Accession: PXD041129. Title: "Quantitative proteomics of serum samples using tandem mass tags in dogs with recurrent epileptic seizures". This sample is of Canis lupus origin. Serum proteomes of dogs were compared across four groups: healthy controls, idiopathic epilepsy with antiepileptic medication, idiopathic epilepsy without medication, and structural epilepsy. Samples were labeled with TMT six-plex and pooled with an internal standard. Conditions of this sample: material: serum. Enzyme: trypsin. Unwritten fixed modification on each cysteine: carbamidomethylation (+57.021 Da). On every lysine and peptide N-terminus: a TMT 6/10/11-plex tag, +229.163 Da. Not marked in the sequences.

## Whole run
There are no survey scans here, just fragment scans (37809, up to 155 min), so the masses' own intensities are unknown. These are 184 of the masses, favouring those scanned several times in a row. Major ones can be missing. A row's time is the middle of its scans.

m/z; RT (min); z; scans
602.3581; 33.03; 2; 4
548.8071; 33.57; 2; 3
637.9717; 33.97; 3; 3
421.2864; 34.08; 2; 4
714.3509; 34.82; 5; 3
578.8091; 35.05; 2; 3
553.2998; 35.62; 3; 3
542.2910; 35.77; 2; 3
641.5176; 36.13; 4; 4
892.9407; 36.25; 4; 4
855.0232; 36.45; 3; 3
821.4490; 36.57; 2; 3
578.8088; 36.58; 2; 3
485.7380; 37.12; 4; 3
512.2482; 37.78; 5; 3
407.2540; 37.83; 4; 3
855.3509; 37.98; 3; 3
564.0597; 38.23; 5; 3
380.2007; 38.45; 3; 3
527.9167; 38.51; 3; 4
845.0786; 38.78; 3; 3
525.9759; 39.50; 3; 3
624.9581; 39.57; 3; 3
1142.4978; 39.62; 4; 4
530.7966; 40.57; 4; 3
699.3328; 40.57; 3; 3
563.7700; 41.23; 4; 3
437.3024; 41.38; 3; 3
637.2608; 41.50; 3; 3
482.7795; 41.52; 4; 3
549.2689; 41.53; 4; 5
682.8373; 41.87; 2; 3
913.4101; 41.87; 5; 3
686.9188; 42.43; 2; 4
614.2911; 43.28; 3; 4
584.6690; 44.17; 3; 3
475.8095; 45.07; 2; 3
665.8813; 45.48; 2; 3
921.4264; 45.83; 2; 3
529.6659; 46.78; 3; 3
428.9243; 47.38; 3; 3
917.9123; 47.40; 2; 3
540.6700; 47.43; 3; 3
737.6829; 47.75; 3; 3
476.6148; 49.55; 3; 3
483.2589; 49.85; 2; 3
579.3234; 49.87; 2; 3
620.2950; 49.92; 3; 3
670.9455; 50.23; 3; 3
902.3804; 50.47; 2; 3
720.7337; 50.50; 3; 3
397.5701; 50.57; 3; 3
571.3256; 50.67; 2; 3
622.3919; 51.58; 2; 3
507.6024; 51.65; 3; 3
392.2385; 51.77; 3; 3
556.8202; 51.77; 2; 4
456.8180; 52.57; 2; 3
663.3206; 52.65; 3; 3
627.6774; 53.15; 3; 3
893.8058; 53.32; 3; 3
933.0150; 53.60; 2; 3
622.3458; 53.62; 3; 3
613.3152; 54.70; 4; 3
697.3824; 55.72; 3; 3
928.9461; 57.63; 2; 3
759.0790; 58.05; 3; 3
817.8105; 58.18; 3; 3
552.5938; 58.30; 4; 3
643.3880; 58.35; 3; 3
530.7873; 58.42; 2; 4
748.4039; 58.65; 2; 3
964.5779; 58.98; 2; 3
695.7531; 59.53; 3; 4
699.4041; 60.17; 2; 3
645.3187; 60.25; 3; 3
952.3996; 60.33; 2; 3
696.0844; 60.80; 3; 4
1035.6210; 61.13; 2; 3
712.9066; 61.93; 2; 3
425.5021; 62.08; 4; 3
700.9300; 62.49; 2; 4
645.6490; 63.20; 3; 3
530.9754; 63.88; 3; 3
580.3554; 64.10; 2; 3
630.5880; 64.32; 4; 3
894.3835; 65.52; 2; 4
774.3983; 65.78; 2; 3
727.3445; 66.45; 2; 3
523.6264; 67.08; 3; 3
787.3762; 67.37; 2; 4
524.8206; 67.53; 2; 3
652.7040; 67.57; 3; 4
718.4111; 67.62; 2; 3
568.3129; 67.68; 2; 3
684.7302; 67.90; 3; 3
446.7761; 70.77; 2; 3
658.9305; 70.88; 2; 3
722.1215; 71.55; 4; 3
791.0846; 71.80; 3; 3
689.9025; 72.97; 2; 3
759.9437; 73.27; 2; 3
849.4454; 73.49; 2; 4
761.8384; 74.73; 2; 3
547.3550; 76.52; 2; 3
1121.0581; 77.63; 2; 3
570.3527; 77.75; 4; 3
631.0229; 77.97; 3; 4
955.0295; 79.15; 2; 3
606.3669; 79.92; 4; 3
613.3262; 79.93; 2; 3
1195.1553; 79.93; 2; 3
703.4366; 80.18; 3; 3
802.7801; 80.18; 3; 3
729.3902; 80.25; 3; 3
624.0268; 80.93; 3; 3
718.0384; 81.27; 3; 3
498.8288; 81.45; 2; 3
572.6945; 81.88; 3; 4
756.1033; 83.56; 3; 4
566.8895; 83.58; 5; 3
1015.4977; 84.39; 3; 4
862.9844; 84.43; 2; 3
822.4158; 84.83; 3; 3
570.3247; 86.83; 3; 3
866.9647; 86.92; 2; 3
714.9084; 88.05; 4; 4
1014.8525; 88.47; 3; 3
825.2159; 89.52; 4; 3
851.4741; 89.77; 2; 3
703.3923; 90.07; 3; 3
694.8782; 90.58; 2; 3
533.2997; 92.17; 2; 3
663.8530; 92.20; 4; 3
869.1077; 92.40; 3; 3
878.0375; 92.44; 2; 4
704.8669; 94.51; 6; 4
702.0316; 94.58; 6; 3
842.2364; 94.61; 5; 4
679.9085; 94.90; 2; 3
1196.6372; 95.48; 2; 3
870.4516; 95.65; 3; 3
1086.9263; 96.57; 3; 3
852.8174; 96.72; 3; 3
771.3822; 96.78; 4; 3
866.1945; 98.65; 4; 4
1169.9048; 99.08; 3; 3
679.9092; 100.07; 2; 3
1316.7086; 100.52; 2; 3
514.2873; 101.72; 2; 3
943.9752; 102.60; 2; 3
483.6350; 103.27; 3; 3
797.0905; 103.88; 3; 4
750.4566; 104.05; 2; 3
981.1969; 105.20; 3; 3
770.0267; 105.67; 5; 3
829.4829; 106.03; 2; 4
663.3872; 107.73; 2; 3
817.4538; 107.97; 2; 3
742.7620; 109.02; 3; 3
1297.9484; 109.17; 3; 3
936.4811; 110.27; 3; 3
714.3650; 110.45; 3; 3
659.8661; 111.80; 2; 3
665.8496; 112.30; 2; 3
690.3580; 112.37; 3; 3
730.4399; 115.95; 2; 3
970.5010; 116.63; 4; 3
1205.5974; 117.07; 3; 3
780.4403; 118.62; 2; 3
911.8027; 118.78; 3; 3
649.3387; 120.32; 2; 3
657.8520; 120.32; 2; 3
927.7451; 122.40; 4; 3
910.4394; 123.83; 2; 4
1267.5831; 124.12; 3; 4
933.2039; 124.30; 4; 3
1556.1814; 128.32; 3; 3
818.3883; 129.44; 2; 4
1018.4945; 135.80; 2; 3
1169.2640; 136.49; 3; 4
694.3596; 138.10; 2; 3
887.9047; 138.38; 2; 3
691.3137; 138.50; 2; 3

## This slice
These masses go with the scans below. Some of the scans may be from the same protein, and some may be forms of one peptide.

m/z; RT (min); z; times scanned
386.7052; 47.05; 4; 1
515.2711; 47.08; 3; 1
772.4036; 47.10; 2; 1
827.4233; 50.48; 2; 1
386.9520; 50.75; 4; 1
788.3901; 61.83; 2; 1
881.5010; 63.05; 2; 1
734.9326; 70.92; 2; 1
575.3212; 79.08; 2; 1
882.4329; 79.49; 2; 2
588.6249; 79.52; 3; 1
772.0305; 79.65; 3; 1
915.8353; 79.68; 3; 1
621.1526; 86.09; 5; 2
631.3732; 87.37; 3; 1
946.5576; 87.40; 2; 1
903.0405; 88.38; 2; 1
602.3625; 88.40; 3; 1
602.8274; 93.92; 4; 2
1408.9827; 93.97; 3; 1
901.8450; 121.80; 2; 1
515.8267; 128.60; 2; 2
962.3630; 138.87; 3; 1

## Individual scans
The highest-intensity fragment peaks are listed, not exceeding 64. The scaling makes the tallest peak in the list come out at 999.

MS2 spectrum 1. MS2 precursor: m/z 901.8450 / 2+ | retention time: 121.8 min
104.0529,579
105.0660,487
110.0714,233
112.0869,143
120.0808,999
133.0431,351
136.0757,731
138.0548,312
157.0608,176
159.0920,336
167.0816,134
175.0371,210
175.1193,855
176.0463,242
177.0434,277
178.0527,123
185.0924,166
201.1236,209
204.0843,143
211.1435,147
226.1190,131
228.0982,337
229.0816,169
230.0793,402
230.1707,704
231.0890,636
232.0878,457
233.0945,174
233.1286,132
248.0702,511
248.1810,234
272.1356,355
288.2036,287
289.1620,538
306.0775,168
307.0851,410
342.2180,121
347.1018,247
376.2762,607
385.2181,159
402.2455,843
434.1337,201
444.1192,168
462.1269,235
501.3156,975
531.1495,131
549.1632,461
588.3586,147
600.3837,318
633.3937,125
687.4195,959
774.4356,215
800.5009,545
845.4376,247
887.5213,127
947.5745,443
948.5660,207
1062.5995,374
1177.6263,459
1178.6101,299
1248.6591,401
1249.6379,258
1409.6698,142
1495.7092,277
Rank 1: unassigned

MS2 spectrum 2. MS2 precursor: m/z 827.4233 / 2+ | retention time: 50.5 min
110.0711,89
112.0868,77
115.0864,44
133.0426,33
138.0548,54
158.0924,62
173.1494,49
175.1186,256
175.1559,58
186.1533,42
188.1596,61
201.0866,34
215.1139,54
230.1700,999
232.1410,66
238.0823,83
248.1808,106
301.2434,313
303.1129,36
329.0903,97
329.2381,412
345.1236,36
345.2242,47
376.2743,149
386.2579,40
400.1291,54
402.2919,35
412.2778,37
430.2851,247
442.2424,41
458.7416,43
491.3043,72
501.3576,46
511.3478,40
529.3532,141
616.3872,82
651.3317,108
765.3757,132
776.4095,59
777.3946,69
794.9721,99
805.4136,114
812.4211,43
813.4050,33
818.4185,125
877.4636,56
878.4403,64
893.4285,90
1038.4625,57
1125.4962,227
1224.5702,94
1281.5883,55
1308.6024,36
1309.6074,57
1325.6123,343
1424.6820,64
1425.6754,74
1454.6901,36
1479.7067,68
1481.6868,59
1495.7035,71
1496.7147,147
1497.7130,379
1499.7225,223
Rank 1: VTVSCTGSSSNIGR
Certainty: confident, 99%
Protein: Ig-like domain-containing protein (A0A8I3Q2U3)
Peaks accounted for: 112.0868 Imm-R-NH3 | 133.0426 Imm-C(cam) | 158.0924 y1-NH3 | 175.1186 y1 | 215.1139 y2-NH3 | 230.1700 whole tag | 232.1410 y2 | 301.2434 a1 | 329.2381 b1 | 345.2242 y3 | 402.2919 a2 | 412.2778 b2-H2O | 430.2851 b2 | 442.2424 y4-NH3 | 501.3576 a3 | 511.3478 b3-H2O | 529.3532 b3 | 616.3872 b4 | 776.4095 b5 | 777.3946 y8 | 818.4185 p-H2O^2 | 877.4636 b6 | 878.4403 y9 | 1038.4625 y10 | 1125.4962 y11 | 1224.5702 y12 | 1309.6074 b11 | 1325.6123 y13

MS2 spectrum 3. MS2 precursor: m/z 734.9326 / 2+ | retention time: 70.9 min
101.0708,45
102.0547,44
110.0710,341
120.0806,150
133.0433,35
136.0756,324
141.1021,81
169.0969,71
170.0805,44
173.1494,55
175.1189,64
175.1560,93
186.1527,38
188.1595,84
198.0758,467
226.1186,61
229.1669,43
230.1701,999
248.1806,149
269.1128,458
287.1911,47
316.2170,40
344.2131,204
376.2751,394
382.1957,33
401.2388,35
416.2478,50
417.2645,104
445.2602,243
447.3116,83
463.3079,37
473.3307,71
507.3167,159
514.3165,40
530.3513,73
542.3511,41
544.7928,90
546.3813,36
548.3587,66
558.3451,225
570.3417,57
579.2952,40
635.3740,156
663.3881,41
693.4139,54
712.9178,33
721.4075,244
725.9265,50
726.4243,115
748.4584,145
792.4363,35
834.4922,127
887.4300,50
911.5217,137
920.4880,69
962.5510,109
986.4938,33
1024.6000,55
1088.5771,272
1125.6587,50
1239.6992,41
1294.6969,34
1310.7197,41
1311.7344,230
Rank 1: NTLYLQMK
Certainty: confident, 99%
Protein: Ig-like domain-containing protein (A0A8C0MUD5)
Peaks accounted for: 101.0708 Imm-Q | 136.0756 Imm-Y | 230.1701 whole tag | 316.2170 a1 | 344.2131 b1 | 376.2751 y1 | 417.2645 a2 | 445.2602 b2 | 507.3167 y2 | 530.3513 a3 | 558.3451 b3 | 635.3740 y3 | 693.4139 a4 | 721.4075 b4 | 725.9265 p-H2O^2 | 726.4243 p-NH3^2 | 748.4584 y4 | 834.4922 b5 | 911.5217 y5 | 962.5510 b6 | 1024.6000 y6 | 1125.6587 y7

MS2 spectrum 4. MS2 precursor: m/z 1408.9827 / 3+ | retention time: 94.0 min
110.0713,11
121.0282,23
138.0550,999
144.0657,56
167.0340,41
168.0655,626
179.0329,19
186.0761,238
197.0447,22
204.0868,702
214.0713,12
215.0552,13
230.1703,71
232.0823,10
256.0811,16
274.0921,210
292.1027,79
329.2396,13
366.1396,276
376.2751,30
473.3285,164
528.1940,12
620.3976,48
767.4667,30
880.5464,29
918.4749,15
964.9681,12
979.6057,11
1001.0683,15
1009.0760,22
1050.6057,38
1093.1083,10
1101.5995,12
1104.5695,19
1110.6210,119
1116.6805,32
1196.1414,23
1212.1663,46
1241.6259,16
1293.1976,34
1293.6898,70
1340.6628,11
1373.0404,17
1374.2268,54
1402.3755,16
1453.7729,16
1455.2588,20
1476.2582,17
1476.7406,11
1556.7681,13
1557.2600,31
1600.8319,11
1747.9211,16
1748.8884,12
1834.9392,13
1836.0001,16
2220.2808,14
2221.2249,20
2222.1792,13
Rank 1: VNLTEDHVLFFPK carrying about 2206 Da of N-glycan of unsettled composition, taking the precursor as the M+2 isotope peak
Certainty: probable, 90%
Protein: Complement C8 gamma chain (C8G, A0A8P0NLR9)
Peaks accounted for: 110.0713 Imm-H | 138.0550 HexNAc fragment | 144.0657 HexNAc fragment | 168.0655 HexNAc-2H2O | 186.0761 HexNAc-H2O | 204.0868 HexNAc | 230.1703 whole tag | 274.0921 NeuAc-H2O | 292.1027 NeuAc | 329.2396 b1 | 366.1396 HexHexNAc | 376.2751 y1 | 473.3285 y2 | 528.1940 Hex2HexNAc | 620.3976 y3 | 767.4667 y4 | 880.5464 y5 | 979.6057 y6 | 1009.0760 Y0^2 | 1110.6210 Y1^2 | 1116.6805 y7 | 1212.1663 Y2^2 | 1293.1976 Y3^2 | 1293.6898 Y3^2 M+1 | 1374.2268 Y4^2 | 1455.2588 Y5^2

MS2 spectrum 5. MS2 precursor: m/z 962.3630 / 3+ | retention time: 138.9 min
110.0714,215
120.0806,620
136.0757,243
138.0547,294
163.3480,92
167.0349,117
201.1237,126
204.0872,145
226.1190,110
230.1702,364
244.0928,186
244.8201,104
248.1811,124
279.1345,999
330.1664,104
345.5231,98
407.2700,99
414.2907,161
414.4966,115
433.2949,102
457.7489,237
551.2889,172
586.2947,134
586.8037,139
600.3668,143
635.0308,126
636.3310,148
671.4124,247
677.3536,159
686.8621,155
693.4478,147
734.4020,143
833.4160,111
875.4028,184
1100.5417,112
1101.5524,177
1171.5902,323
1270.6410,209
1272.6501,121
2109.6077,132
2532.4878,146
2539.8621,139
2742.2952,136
Rank 1: no peptide assigned

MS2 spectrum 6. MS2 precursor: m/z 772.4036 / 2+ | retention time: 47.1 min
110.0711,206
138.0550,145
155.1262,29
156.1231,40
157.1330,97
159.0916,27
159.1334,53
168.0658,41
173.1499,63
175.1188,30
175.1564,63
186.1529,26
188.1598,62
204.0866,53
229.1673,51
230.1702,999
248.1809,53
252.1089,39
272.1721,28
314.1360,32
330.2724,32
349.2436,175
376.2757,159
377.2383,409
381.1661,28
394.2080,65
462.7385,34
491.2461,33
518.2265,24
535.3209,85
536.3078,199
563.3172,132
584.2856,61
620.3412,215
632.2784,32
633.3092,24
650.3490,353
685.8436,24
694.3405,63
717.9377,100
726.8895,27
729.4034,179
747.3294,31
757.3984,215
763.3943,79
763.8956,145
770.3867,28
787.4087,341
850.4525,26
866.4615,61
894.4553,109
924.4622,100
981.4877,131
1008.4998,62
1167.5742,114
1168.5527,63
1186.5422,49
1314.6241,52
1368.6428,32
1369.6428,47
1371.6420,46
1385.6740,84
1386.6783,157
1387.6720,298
Rank 1: FWGHHNCK
Certainty: confident, 99%
Protein: Apoptosis inhibitor of macrophage (CD5L, W8VYQ1)
Peaks accounted for: 110.0711 Imm-H | 159.0916 Imm-W | 230.1702 whole tag | 252.1089 internal-HN | 349.2436 a1 | 376.2757 y1 | 377.2383 b1 | 381.1661 internal-WGH | 394.2080 y4^2 | 462.7385 y5^2 | 491.2461 y6^2 | 518.2265 internal-WGHH | 535.3209 a2 | 536.3078 y2 | 563.3172 b2 | 584.2856 y7^2 | 620.3412 b3 | 650.3490 y3 | 729.4034 a4 | 757.3984 b4 | 763.3943 p-H2O^2 | 763.8956 p-NH3^2 | 770.3867 y4-NH3 | 787.4087 y4 | 866.4615 a5 | 894.4553 b5 | 924.4622 y5 | 981.4877 y6 | 1008.4998 b6 | 1167.5742 y7

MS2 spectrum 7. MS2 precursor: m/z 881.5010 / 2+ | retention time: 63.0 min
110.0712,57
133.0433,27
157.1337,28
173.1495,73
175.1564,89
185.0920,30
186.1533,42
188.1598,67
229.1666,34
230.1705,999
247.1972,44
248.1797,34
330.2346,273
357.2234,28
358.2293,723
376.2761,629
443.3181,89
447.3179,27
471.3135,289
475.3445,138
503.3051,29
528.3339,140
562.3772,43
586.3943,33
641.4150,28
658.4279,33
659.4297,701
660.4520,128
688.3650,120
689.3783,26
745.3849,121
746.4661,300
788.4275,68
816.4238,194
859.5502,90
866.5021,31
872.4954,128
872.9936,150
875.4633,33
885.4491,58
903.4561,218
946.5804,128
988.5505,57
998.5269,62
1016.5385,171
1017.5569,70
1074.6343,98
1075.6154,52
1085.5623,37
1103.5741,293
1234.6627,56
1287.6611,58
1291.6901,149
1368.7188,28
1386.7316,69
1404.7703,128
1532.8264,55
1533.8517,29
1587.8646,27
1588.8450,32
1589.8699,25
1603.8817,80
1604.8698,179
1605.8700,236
Rank 1: QLGCGASLSPSVK
Certainty: confident, 99%
Protein: Apoptosis inhibitor of macrophage (CD5L, W8VYQ1)
Peaks accounted for: 133.0433 Imm-C(cam) | 185.0920 internal-SP | 230.1705 whole tag | 330.2346 a1 | 358.2293 b1 | 376.2761 y1 | 443.3181 a2 | 471.3135 b2 | 475.3445 y2 | 528.3339 b3 | 562.3772 y3 | 641.4150 y4-H2O | 659.4297 y4 | 688.3650 b4 | 745.3849 b5 | 746.4661 y5 | 788.4275 a6 | 816.4238 b6 | 859.5502 y6 | 872.4954 p-H2O^2 | 872.9936 p-NH3^2 | 875.4633 a7 | 885.4491 b7-H2O | 903.4561 b7 | 946.5804 y7 | 988.5505 a8 | 998.5269 b8-H2O | 1016.5385 b8 | 1074.6343 y9 | 1085.5623 b9-H2O | 1103.5741 b9 | 1234.6627 y10 | 1287.6611 b11 | 1291.6901 y11 | 1368.7188 b12-H2O | 1386.7316 b12 | 1404.7703 y12

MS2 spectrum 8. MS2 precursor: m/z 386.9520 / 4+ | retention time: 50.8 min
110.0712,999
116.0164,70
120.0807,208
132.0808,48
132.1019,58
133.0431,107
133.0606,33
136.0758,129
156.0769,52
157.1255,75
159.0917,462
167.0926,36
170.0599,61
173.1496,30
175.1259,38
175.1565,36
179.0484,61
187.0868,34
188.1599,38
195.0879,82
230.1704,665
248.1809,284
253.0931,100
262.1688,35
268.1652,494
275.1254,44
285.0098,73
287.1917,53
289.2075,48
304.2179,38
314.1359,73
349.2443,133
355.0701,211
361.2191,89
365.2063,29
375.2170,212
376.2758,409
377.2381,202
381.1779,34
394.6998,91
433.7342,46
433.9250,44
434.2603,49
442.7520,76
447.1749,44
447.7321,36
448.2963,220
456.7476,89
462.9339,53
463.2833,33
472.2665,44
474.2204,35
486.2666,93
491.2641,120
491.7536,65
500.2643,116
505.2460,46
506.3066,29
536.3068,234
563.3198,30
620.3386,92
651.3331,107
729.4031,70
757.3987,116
Relative to scan 6, the neutral mass is about 0.99 Da heavier. The peaks in common include scan 6's b1, b2, b3, b4, y1 and y2. Shifted by that mass, divided by the ion's charge: scan 6's y3 to 651.3331, y4^2 to 394.6998.
Rank 1: FWGHHN[+0.9840]CK
Certainty: confident, 99%
Protein: Apoptosis inhibitor of macrophage (CD5L, W8VYQ1)
Peaks accounted for: 110.0712 Imm-H | 120.0807 Imm-F | 133.0431 Imm-C(cam) | 159.0917 Imm-W | 167.0926 internal-GH-CO | 195.0879 internal-GH | 230.1704 whole tag | 253.0931 internal-HN[+0.9840] | 275.1254 internal-HH | 349.2443 a1 | 376.2758 y1 | 377.2381 b1 | 394.6998 y4^2 | 447.1749 internal-GHHN[+0.9840] | 447.7321 b5^2 | 505.2460 b6^2 | 536.3068 y2 | 563.3198 b2 | 620.3386 b3 | 651.3331 y3 | 729.4031 a4 | 757.3987 b4

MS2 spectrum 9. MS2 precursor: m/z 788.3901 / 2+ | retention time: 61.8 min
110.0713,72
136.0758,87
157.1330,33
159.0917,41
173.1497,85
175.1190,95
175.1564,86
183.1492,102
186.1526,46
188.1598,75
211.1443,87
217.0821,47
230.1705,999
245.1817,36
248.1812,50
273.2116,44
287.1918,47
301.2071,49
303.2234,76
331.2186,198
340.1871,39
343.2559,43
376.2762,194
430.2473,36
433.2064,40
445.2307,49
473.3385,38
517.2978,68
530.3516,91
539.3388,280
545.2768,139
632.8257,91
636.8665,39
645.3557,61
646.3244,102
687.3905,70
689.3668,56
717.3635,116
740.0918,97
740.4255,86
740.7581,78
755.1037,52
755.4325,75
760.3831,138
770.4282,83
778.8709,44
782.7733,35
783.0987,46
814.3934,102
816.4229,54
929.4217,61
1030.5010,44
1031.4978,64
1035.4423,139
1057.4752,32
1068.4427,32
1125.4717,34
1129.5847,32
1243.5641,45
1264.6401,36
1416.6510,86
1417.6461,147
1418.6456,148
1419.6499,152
Rank 1: AEDTAVYYCVR
Certainty: likely, 80%
Protein: Ig-like domain-containing protein (A0A8C0MUD5), if the peptide is right
Peaks accounted for: 136.0758 Imm-Y | 175.1190 y1 | 230.1705 whole tag | 273.2116 a1 | 301.2071 b1 | 430.2473 b2 | 545.2768 b3 | 646.3244 b4 | 689.3668 a5 | 717.3635 b5 | 816.4229 b6 | 1031.4978 y8

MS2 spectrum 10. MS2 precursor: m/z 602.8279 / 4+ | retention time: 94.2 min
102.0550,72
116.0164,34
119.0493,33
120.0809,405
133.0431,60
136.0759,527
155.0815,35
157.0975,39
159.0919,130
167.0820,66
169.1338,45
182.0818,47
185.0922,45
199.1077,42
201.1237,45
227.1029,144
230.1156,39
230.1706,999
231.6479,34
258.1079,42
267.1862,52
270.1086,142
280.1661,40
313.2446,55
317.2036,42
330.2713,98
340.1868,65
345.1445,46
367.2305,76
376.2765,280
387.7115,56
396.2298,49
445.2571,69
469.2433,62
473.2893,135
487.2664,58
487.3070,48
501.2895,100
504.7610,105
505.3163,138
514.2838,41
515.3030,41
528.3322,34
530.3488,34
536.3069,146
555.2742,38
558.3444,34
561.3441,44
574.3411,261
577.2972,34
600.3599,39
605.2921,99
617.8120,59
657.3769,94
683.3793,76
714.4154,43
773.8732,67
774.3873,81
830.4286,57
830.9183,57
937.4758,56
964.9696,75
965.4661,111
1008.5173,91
Rank 1: unknown

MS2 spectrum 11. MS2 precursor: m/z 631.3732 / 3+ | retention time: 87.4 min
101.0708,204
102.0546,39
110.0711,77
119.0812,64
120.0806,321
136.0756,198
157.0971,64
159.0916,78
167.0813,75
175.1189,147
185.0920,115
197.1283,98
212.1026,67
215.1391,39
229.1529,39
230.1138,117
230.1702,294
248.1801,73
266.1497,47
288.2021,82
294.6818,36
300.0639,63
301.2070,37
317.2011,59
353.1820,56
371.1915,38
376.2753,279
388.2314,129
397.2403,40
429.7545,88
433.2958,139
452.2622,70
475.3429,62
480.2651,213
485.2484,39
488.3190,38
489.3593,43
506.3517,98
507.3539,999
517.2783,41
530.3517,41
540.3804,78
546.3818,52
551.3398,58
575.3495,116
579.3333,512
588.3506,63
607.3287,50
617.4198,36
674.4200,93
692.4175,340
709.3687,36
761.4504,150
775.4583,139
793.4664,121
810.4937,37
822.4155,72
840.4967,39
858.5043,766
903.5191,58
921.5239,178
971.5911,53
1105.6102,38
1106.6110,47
Rank 1: SYVLTQLPSVSVTLR
Certainty: confident, 99%
Protein: Ig-like domain-containing protein (A0A8I3QNK6)
Peaks accounted for: 101.0708 Imm-Q | 136.0756 Imm-Y | 157.0971 internal-PS-CO | 167.0813 internal-PS-H2O | 175.1189 y1 | 185.0920 internal-PS | 197.1283 internal-LT-H2O | 212.1026 internal-TQ-H2O | 215.1391 internal-LT | 230.1138 internal-TQ | 230.1702 whole tag | 288.2021 y2 | 317.2011 b1 | 371.1915 internal-PSVS | 429.7545 y8^2 | 480.2651 b2 | 488.3190 y4 | 551.3398 a3 | 575.3495 y5 | 579.3333 b3 | 674.4200 y6 | 692.4175 b4 | 761.4504 y7 | 775.4583 b5-H2O | 793.4664 b5 | 840.4967 y8-H2O | 858.5043 y8 | 903.5191 b6-H2O | 921.5239 b6 | 971.5911 y9

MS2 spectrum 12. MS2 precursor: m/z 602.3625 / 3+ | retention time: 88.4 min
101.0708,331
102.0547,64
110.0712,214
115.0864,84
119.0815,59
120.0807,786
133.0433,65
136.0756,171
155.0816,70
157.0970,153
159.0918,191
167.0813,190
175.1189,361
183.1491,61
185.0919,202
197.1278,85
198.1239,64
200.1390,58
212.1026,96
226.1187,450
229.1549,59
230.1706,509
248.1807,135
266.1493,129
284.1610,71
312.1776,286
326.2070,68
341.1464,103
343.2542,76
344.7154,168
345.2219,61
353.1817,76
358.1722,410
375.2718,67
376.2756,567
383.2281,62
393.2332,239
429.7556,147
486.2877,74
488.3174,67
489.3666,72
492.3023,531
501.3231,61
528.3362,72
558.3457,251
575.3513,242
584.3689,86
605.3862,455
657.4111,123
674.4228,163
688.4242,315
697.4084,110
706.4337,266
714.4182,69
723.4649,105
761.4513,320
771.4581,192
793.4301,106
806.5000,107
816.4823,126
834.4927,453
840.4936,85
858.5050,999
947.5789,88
Compared with scan 11, the neutral mass is about 87.03 Da lighter. Recurring here: that scan's y1, y4, y5, y6, y7, y8 and y8^2. Moved by the same mass: that scan's b2 to 393.2332 (b1 here), b3 to 492.3023 (b2 here), b4 to 605.3862 (b3 here), b5 to 706.4337 (b4 here), b6 to 834.4927 (b5 here).
Rank 1: YVLTQLPSVSVTLR
Certainty: confident, 99%
Protein: Ig-like domain-containing protein (A0A8I3QNK6)
Peaks accounted for: 101.0708 Imm-Q | 136.0756 Imm-Y | 157.0970 internal-PS-CO | 167.0813 internal-PS-H2O | 175.1189 y1 | 185.0919 internal-PS | 230.1706 whole tag | 266.1493 internal-PSV-H2O | 284.1610 internal-PSV | 393.2332 b1 | 429.7556 y8^2 | 488.3174 y4 | 492.3023 b2 | 575.3513 y5 | 605.3862 b3 | 674.4228 y6 | 688.4242 b4-H2O | 706.4337 b4 | 761.4513 y7 | 806.5000 a5 | 816.4823 b5-H2O | 834.4927 b5 | 840.4936 y8-H2O | 858.5050 y8 | 947.5789 b6

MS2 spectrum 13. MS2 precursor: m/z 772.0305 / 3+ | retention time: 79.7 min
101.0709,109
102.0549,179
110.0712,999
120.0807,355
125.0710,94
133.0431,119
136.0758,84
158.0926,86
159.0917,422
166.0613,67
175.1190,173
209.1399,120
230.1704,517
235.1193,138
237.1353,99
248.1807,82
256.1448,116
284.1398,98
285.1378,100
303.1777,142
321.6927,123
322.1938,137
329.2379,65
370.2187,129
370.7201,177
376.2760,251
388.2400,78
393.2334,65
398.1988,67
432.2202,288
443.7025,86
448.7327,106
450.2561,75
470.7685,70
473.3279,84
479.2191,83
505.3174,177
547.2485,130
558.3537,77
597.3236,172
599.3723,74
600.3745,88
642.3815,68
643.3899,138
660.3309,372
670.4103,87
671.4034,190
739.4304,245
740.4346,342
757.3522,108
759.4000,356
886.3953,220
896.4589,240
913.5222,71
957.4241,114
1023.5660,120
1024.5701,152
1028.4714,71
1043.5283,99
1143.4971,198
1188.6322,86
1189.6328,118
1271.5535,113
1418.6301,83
Rank 1: YGFCEAADQFHVLDEAGR
Certainty: confident, 99%
Protein: Complement C8 gamma chain (C8G, A0A8P0NLR9)
Peaks accounted for: 101.0709 Imm-Q | 102.0549 Imm-E | 110.0712 Imm-H | 120.0807 Imm-F | 133.0431 Imm-C(cam) | 136.0758 Imm-Y | 158.0926 y1-NH3 | 175.1190 y1 | 209.1399 internal-HV-CO | 230.1704 whole tag | 237.1353 internal-HV | 303.1777 y3 | 393.2334 b1 | 432.2202 y4 | 448.7327 y8^2 | 450.2561 b2 | 547.2485 y5 | 597.3236 b3 | 660.3309 y6 | 757.3522 b4 | 759.4000 y7 | 886.3953 b5 | 896.4589 y8 | 1028.4714 b7 | 1043.5283 y9 | 1143.4971 b8 | 1271.5535 b9 | 1418.6301 b10

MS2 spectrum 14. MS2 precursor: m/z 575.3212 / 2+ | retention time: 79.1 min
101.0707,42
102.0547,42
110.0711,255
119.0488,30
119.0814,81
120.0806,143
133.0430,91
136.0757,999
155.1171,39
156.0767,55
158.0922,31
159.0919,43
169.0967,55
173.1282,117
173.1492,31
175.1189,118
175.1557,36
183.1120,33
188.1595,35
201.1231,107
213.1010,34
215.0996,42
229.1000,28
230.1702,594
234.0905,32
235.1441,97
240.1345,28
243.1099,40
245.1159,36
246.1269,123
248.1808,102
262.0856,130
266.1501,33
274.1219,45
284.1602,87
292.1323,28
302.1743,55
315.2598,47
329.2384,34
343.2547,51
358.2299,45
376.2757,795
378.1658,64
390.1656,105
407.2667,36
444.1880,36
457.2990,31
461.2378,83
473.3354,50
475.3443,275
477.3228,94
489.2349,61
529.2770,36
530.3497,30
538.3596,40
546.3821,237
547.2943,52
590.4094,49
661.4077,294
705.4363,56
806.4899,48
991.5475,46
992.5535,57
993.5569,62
Rank 1: none found

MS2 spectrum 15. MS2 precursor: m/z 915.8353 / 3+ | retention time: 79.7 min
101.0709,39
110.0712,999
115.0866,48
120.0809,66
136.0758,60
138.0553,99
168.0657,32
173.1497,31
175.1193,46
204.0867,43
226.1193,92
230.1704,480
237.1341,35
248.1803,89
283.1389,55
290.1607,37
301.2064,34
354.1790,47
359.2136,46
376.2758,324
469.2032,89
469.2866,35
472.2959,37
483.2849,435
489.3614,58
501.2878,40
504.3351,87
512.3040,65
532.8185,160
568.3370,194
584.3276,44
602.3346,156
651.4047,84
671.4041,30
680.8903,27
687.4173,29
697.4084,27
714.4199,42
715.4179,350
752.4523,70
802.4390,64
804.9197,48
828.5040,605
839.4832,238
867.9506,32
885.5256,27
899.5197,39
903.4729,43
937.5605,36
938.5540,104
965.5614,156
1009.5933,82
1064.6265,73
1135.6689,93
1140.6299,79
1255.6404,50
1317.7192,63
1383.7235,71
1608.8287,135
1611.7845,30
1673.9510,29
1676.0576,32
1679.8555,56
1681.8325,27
Rank 1: AEATLLHVAPQGADMAVSTFQK selected as M+2
Certainty: confident, 99%
Protein: Complement C8 gamma chain (C8G, A0A8P0NLR9)
Peaks accounted for: 101.0709 Imm-Q | 110.0712 Imm-H | 120.0809 Imm-F | 226.1193 internal-PQ | 230.1704 whole tag | 237.1341 internal-HV | 283.1389 internal-PQG | 301.2064 b1 | 354.1790 internal-APQG | 376.2758 y1 | 469.2032 internal-PQGAD | 483.2849 b7^2 | 501.2878 b3 | 504.3351 y2 | 532.8185 b8^2 | 568.3370 b9^2 | 584.3276 b4-H2O | 602.3346 b4 | 651.4047 y3 | 680.8903 b11^2 | 697.4084 b5-H2O | 715.4179 b5 | 752.4523 y4 | 802.4390 b14^2 | 804.9197 y13^2 | 828.5040 b6 | 839.4832 y5 | 867.9506 b15^2 | 903.4729 b16^2 | 938.5540 y6 | 965.5614 b7 | 1009.5933 y7 | 1064.6265 b8 | 1135.6689 b9 | 1140.6299 y8 | 1383.7235 y11 | 1608.8287 y13 | 1679.8555 y14

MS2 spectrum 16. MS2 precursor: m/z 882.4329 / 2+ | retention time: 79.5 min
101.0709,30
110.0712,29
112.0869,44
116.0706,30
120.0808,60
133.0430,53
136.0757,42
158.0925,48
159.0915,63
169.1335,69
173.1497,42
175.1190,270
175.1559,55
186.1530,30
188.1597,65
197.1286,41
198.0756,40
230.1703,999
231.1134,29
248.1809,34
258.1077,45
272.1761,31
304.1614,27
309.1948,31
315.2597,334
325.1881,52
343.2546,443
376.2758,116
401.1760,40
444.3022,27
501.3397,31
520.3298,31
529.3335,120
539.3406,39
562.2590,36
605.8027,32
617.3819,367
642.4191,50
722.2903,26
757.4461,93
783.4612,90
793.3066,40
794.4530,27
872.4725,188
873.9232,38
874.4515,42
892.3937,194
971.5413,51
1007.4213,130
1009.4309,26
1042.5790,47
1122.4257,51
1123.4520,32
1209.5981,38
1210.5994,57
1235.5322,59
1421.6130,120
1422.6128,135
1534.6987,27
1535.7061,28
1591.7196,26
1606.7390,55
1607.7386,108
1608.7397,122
Rank 1: IWLDDVACSGNER
Certainty: confident, 99%
Protein: Apoptosis inhibitor of macrophage (CD5L, W8VYQ1)
Peaks accounted for: 112.0869 Imm-R-NH3 | 133.0430 Imm-C(cam) | 158.0925 y1-NH3 | 159.0915 Imm-W | 175.1190 y1 | 230.1703 whole tag | 304.1614 y2 | 315.2597 a1 | 343.2546 b1 | 401.1760 y3-NH3 | 501.3397 a2 | 529.3335 b2 | 562.2590 y5 | 642.4191 b3 | 722.2903 y6 | 757.4461 b4 | 872.4725 b5 | 873.9232 p-NH3^2 | 892.3937 y8 | 971.5413 b6 | 1007.4213 y9 | 1042.5790 b7 | 1235.5322 y11 | 1421.6130 y12 | 1422.6128 y12 M+1

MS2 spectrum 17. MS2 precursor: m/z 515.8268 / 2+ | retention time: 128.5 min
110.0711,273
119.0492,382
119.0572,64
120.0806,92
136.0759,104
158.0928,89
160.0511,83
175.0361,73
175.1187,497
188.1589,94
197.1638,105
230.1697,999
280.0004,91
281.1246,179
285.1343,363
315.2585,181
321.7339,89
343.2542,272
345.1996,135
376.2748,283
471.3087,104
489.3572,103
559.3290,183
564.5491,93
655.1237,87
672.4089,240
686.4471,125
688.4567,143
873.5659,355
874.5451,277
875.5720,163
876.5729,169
Rank 1: no confident match

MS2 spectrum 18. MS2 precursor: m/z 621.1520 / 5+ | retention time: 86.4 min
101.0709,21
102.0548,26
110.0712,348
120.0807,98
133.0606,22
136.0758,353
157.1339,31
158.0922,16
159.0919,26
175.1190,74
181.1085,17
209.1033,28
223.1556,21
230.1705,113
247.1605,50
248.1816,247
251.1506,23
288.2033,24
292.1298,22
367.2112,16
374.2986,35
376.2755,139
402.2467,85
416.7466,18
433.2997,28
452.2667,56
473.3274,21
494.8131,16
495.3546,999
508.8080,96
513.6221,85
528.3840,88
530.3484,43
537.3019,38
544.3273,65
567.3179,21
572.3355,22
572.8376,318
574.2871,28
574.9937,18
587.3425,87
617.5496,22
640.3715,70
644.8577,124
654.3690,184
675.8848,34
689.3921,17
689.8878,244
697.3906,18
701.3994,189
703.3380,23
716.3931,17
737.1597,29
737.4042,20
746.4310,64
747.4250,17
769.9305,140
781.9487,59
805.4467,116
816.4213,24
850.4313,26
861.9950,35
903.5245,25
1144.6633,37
Rank 1: no confident match
Part of the spectrum fits: RPYSVAIAGYALAHLDKLEGDNLR, 5+, precursor 620.95. Ions: 175.1190 y1 | 288.2033 y2 | 402.2467 y3 | 703.3380 y6 | 816.4213 y7 | 903.5245 b6 | 1144.6633 b9

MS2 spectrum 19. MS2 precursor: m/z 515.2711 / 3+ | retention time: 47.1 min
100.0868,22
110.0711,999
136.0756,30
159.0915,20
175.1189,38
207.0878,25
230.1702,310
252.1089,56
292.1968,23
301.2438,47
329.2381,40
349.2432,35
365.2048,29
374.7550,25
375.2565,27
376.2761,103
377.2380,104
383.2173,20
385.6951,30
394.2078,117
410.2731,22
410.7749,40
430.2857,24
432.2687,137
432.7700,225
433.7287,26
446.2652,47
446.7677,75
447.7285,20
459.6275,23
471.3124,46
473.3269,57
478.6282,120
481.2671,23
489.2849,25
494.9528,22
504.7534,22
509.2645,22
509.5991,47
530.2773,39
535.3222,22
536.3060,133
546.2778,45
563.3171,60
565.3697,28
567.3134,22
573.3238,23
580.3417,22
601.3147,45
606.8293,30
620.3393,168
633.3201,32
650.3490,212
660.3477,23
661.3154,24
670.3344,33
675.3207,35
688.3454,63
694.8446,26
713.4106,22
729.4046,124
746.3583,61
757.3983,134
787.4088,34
Same neutral mass as scan 6, at another charge and at about the same time. Shared peaks include that scan's b2, b3, b4, y1, y2, y3, y4 and y4^2.
Rank 1: FWGHHNCK
Certainty: confident, 99%
Protein: Apoptosis inhibitor of macrophage (CD5L, W8VYQ1)
Peaks accounted for: 110.0711 Imm-H | 159.0915 Imm-W | 230.1702 whole tag | 252.1089 internal-HN | 349.2432 a1 | 376.2761 y1 | 377.2380 b1 | 385.6951 y4-NH3^2 | 394.2078 y4^2 | 447.7285 b5^2 | 504.7534 b6^2 | 509.2645 p-H2O^3 | 509.5991 p-NH3^3 | 535.3222 a2 | 536.3060 y2 | 563.3171 b2 | 620.3393 b3 | 633.3201 y3-NH3 | 650.3490 y3 | 729.4046 a4 | 757.3983 b4 | 787.4088 y4
Likely interfering peptide: EGGGASLAEYHAR, 3+, precursor 516.26. Ions: 175.1189 y1 | 383.2173 y3 | 530.2773 b4 | 546.2778 y4 | 601.3147 b5 | 675.3207 y5 | 688.3454 b6 | 746.3583 y6

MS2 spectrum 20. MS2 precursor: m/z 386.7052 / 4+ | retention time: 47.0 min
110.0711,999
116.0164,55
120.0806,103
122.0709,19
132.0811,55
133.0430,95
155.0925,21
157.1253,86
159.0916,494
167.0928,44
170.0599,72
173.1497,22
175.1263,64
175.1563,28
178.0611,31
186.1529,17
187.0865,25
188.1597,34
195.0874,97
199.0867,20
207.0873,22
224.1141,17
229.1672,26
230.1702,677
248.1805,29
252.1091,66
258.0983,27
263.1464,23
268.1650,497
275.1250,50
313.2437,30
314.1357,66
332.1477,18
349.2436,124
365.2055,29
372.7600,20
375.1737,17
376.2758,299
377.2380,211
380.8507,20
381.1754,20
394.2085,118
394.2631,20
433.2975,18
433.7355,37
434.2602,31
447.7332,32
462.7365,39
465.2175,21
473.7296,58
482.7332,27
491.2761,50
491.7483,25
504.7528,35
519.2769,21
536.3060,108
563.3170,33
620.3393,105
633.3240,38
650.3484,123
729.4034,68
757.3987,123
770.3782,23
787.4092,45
Same neutral mass as scan 19, at another charge and at about the same time. Recurring here: scan 19's b4, b5^2, b6^2, y1, y2, y3, y4 and y4^2.
Rank 1: FWGHHNCK
Certainty: confident, 99%
Protein: Apoptosis inhibitor of macrophage (CD5L, W8VYQ1)
Peaks accounted for: 110.0711 Imm-H | 120.0806 Imm-F | 133.0430 Imm-C(cam) | 159.0916 Imm-W | 167.0928 internal-GH-CO | 195.0874 internal-GH | 224.1141 internal-HN-CO | 230.1702 whole tag | 252.1091 internal-HN | 275.1250 internal-HH | 332.1477 internal-GHH | 349.2436 a1 | 376.2758 y1 | 377.2380 b1 | 394.2085 y4^2 | 447.7332 b5^2 | 462.7365 y5^2 | 482.7332 y6-NH3^2 | 504.7528 b6^2 | 519.2769 y2-NH3 | 536.3060 y2 | 563.3170 b2 | 620.3393 b3 | 633.3240 y3-NH3 | 650.3484 y3 | 729.4034 a4 | 757.3987 b4 | 770.3782 y4-NH3 | 787.4092 y4

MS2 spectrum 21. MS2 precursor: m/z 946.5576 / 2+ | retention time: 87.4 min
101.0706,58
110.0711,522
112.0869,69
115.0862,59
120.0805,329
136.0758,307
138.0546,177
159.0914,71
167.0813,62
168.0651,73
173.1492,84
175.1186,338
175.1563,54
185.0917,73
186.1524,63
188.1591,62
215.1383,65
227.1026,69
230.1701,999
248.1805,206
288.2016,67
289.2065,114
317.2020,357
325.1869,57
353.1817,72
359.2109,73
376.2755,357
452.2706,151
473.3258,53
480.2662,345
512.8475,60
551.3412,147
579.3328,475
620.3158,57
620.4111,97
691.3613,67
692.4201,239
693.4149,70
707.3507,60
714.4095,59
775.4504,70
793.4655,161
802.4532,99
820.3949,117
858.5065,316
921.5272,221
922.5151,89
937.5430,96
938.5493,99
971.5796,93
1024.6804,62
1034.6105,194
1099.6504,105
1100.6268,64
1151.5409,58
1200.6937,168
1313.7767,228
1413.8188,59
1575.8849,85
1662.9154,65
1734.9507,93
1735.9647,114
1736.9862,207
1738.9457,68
The same neutral mass as scan 11, at another charge and at about the same time. Recurring here: scan 11's b3, b4, b5, b6, y1, y2, y8 and y9.
Rank 1: SYVLTQLPSVSVTLR
Certainty: confident, 99%
Protein: Ig-like domain-containing protein (A0A8I3QNK6)
Peaks accounted for: 101.0706 Imm-Q | 112.0869 Imm-R-NH3 | 136.0758 Imm-Y | 167.0813 internal-PS-H2O | 175.1186 y1 | 185.0917 internal-PS | 215.1383 internal-LT | 230.1701 whole tag | 288.2016 y2 | 289.2065 a1 | 317.2020 b1 | 452.2706 a2 | 480.2662 b2 | 551.3412 a3 | 579.3328 b3 | 692.4201 b4 | 775.4504 b5-H2O | 793.4655 b5 | 858.5065 y8 | 921.5272 b6 | 937.5430 p-H2O^2 | 971.5796 y9 | 1034.6105 b7 | 1099.6504 y10 | 1200.6937 y11 | 1313.7767 y12 | 1575.8849 y14

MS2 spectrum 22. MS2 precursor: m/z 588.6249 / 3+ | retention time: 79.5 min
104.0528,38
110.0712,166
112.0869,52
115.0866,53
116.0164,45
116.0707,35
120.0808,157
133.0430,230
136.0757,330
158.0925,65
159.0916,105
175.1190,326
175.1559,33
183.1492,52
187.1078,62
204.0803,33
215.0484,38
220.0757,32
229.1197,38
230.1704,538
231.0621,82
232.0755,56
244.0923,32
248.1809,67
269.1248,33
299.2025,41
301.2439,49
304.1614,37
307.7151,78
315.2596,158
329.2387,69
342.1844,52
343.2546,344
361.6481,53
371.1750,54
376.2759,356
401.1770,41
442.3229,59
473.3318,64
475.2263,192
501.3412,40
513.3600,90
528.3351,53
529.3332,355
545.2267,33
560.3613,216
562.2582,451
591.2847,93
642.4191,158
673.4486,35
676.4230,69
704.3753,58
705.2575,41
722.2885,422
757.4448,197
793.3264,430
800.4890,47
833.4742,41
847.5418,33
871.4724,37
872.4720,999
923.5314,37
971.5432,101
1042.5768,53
The same neutral mass as scan 16, in a different charge state and at about the same time. Shared peaks include that scan's b4, b5, b6, b7, y1, y2, y5 and y6.
Rank 1: IWLDDVACSGNER
Certainty: confident, 99%
Protein: Apoptosis inhibitor of macrophage (CD5L, W8VYQ1)
Peaks accounted for: 112.0869 Imm-R-NH3 | 133.0430 Imm-C(cam) | 158.0925 y1-NH3 | 159.0916 Imm-W | 175.1190 y1 | 204.0803 internal-AC-CO | 229.1197 internal-LD | 230.1704 whole tag | 231.0621 internal-DD | 232.0755 internal-AC | 244.0923 internal-NE | 304.1614 y2 | 315.2596 a1 | 343.2546 b1 | 361.6481 y6^2 | 401.1770 y3-NH3 | 475.2263 y4 | 501.3412 a2 | 529.3332 b2 | 545.2267 y5-NH3 | 562.2582 y5 | 642.4191 b3 | 705.2575 y6-NH3 | 722.2885 y6 | 757.4448 b4 | 793.3264 y7 | 872.4720 b5 | 971.5432 b6 | 1042.5768 b7

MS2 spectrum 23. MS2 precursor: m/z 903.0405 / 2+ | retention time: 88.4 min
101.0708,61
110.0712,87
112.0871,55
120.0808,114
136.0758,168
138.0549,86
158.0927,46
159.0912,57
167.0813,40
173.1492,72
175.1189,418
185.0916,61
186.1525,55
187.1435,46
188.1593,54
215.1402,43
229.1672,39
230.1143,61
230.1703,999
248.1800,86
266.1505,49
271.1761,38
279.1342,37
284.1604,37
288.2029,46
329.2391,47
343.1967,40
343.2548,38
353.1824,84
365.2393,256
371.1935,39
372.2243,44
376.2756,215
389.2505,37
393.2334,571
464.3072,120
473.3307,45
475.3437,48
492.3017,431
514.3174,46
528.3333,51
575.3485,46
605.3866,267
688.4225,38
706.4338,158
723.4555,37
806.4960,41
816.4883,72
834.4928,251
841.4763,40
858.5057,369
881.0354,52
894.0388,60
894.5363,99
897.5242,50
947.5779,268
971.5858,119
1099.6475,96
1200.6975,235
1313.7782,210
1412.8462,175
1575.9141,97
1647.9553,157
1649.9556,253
Same neutral mass as scan 12, in a different charge state and at about the same time. Recurring here: scan 12's b2, b3, b4, b5, b6, y1, y5 and y8.
Rank 1: YVLTQLPSVSVTLR
Certainty: confident, 99%
Protein: Ig-like domain-containing protein (A0A8I3QNK6)
Peaks accounted for: 101.0708 Imm-Q | 112.0871 Imm-R-NH3 | 136.0758 Imm-Y | 158.0927 y1-NH3 | 167.0813 internal-PS-H2O | 175.1189 y1 | 185.0916 internal-PS | 187.1435 internal-LT-CO | 215.1402 internal-LT | 230.1143 internal-TQ | 230.1703 whole tag | 266.1505 internal-PSV-H2O | 271.1761 y2-NH3 | 284.1604 internal-PSV | 288.2029 y2 | 343.1967 internal-LTQ | 365.2393 a1 | 371.1935 internal-PSVS | 372.2243 y3-NH3 | 389.2505 y3 | 393.2334 b1 | 464.3072 a2 | 492.3017 b2 | 575.3485 y5 | 605.3866 b3 | 688.4225 b4-H2O | 706.4338 b4 | 806.4960 a5 | 816.4883 b5-H2O | 834.4928 b5 | 841.4763 y8-NH3 | 858.5057 y8 | 894.0388 p-H2O^2 | 894.5363 p-H2O^2 M+1 | 947.5779 b6 | 971.5858 y9 | 1099.6475 y10 | 1200.6975 y11 | 1313.7782 y12 | 1412.8462 y13

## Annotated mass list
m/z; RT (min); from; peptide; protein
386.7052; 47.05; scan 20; FWGHHNCK; CD5L
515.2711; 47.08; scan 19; FWGHHNCK; CD5L
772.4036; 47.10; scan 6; FWGHHNCK; CD5L
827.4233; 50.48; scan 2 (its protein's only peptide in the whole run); VTVSCTGSSSNIGR; Ig-like domain-containing protein (A0A8I3Q2U3) (rests on one peptide)
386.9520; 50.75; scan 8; FWGHHN[+0.9840]CK; CD5L
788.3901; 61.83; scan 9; AEDTAVYYCVR (uncertain); Ig-like domain-containing protein (A0A8C0MUD5), if the peptide is right
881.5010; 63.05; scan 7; QLGCGASLSPSVK; CD5L
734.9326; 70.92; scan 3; NTLYLQMK; Ig-like domain-containing protein (A0A8C0MUD5)
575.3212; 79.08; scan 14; unlabelled; -
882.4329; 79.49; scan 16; IWLDDVACSGNER; CD5L
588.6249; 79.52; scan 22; IWLDDVACSGNER; CD5L
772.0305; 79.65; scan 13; YGFCEAADQFHVLDEAGR; C8G
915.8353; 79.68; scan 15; AEATLLHVAPQGADMAVSTFQK selected as M+2; C8G
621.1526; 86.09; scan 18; unlabelled; -
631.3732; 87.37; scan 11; SYVLTQLPSVSVTLR; Ig-like domain-containing protein (A0A8I3QNK6)
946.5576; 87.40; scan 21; SYVLTQLPSVSVTLR; Ig-like domain-containing protein (A0A8I3QNK6)
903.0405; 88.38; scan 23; YVLTQLPSVSVTLR; Ig-like domain-containing protein (A0A8I3QNK6)
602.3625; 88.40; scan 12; YVLTQLPSVSVTLR; Ig-like domain-containing protein (A0A8I3QNK6)
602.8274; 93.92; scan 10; unlabelled; -
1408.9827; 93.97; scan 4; VNLTEDHVLFFPK, glycosylated (about 2206 Da of glycan, composition uncertain), taking the precursor as the M+2 isotope peak; C8G
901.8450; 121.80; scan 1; unlabelled; -
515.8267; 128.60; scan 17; unlabelled; -
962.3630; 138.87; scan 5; unlabelled; -

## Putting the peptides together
- Scans 4, 13 and 15: 3 peptides of Complement C8 gamma chain (C8G, A0A8P0NLR9). These scans cover residues 70-91 and 195-225 of its 225 residues.
- Scans 6, 7, 8, 16, 19, 20 and 22: 3 peptides of Apoptosis inhibitor of macrophage (CD5L, W8VYQ1). These scans cover residues 276-288, 300-312 and 321-328 of its 340 residues.
- Scans 11, 12, 21 and 23: 2 peptides of Ig-like domain-containing protein (A0A8I3QNK6). These scans cover residues 20-34 of its 239 residues.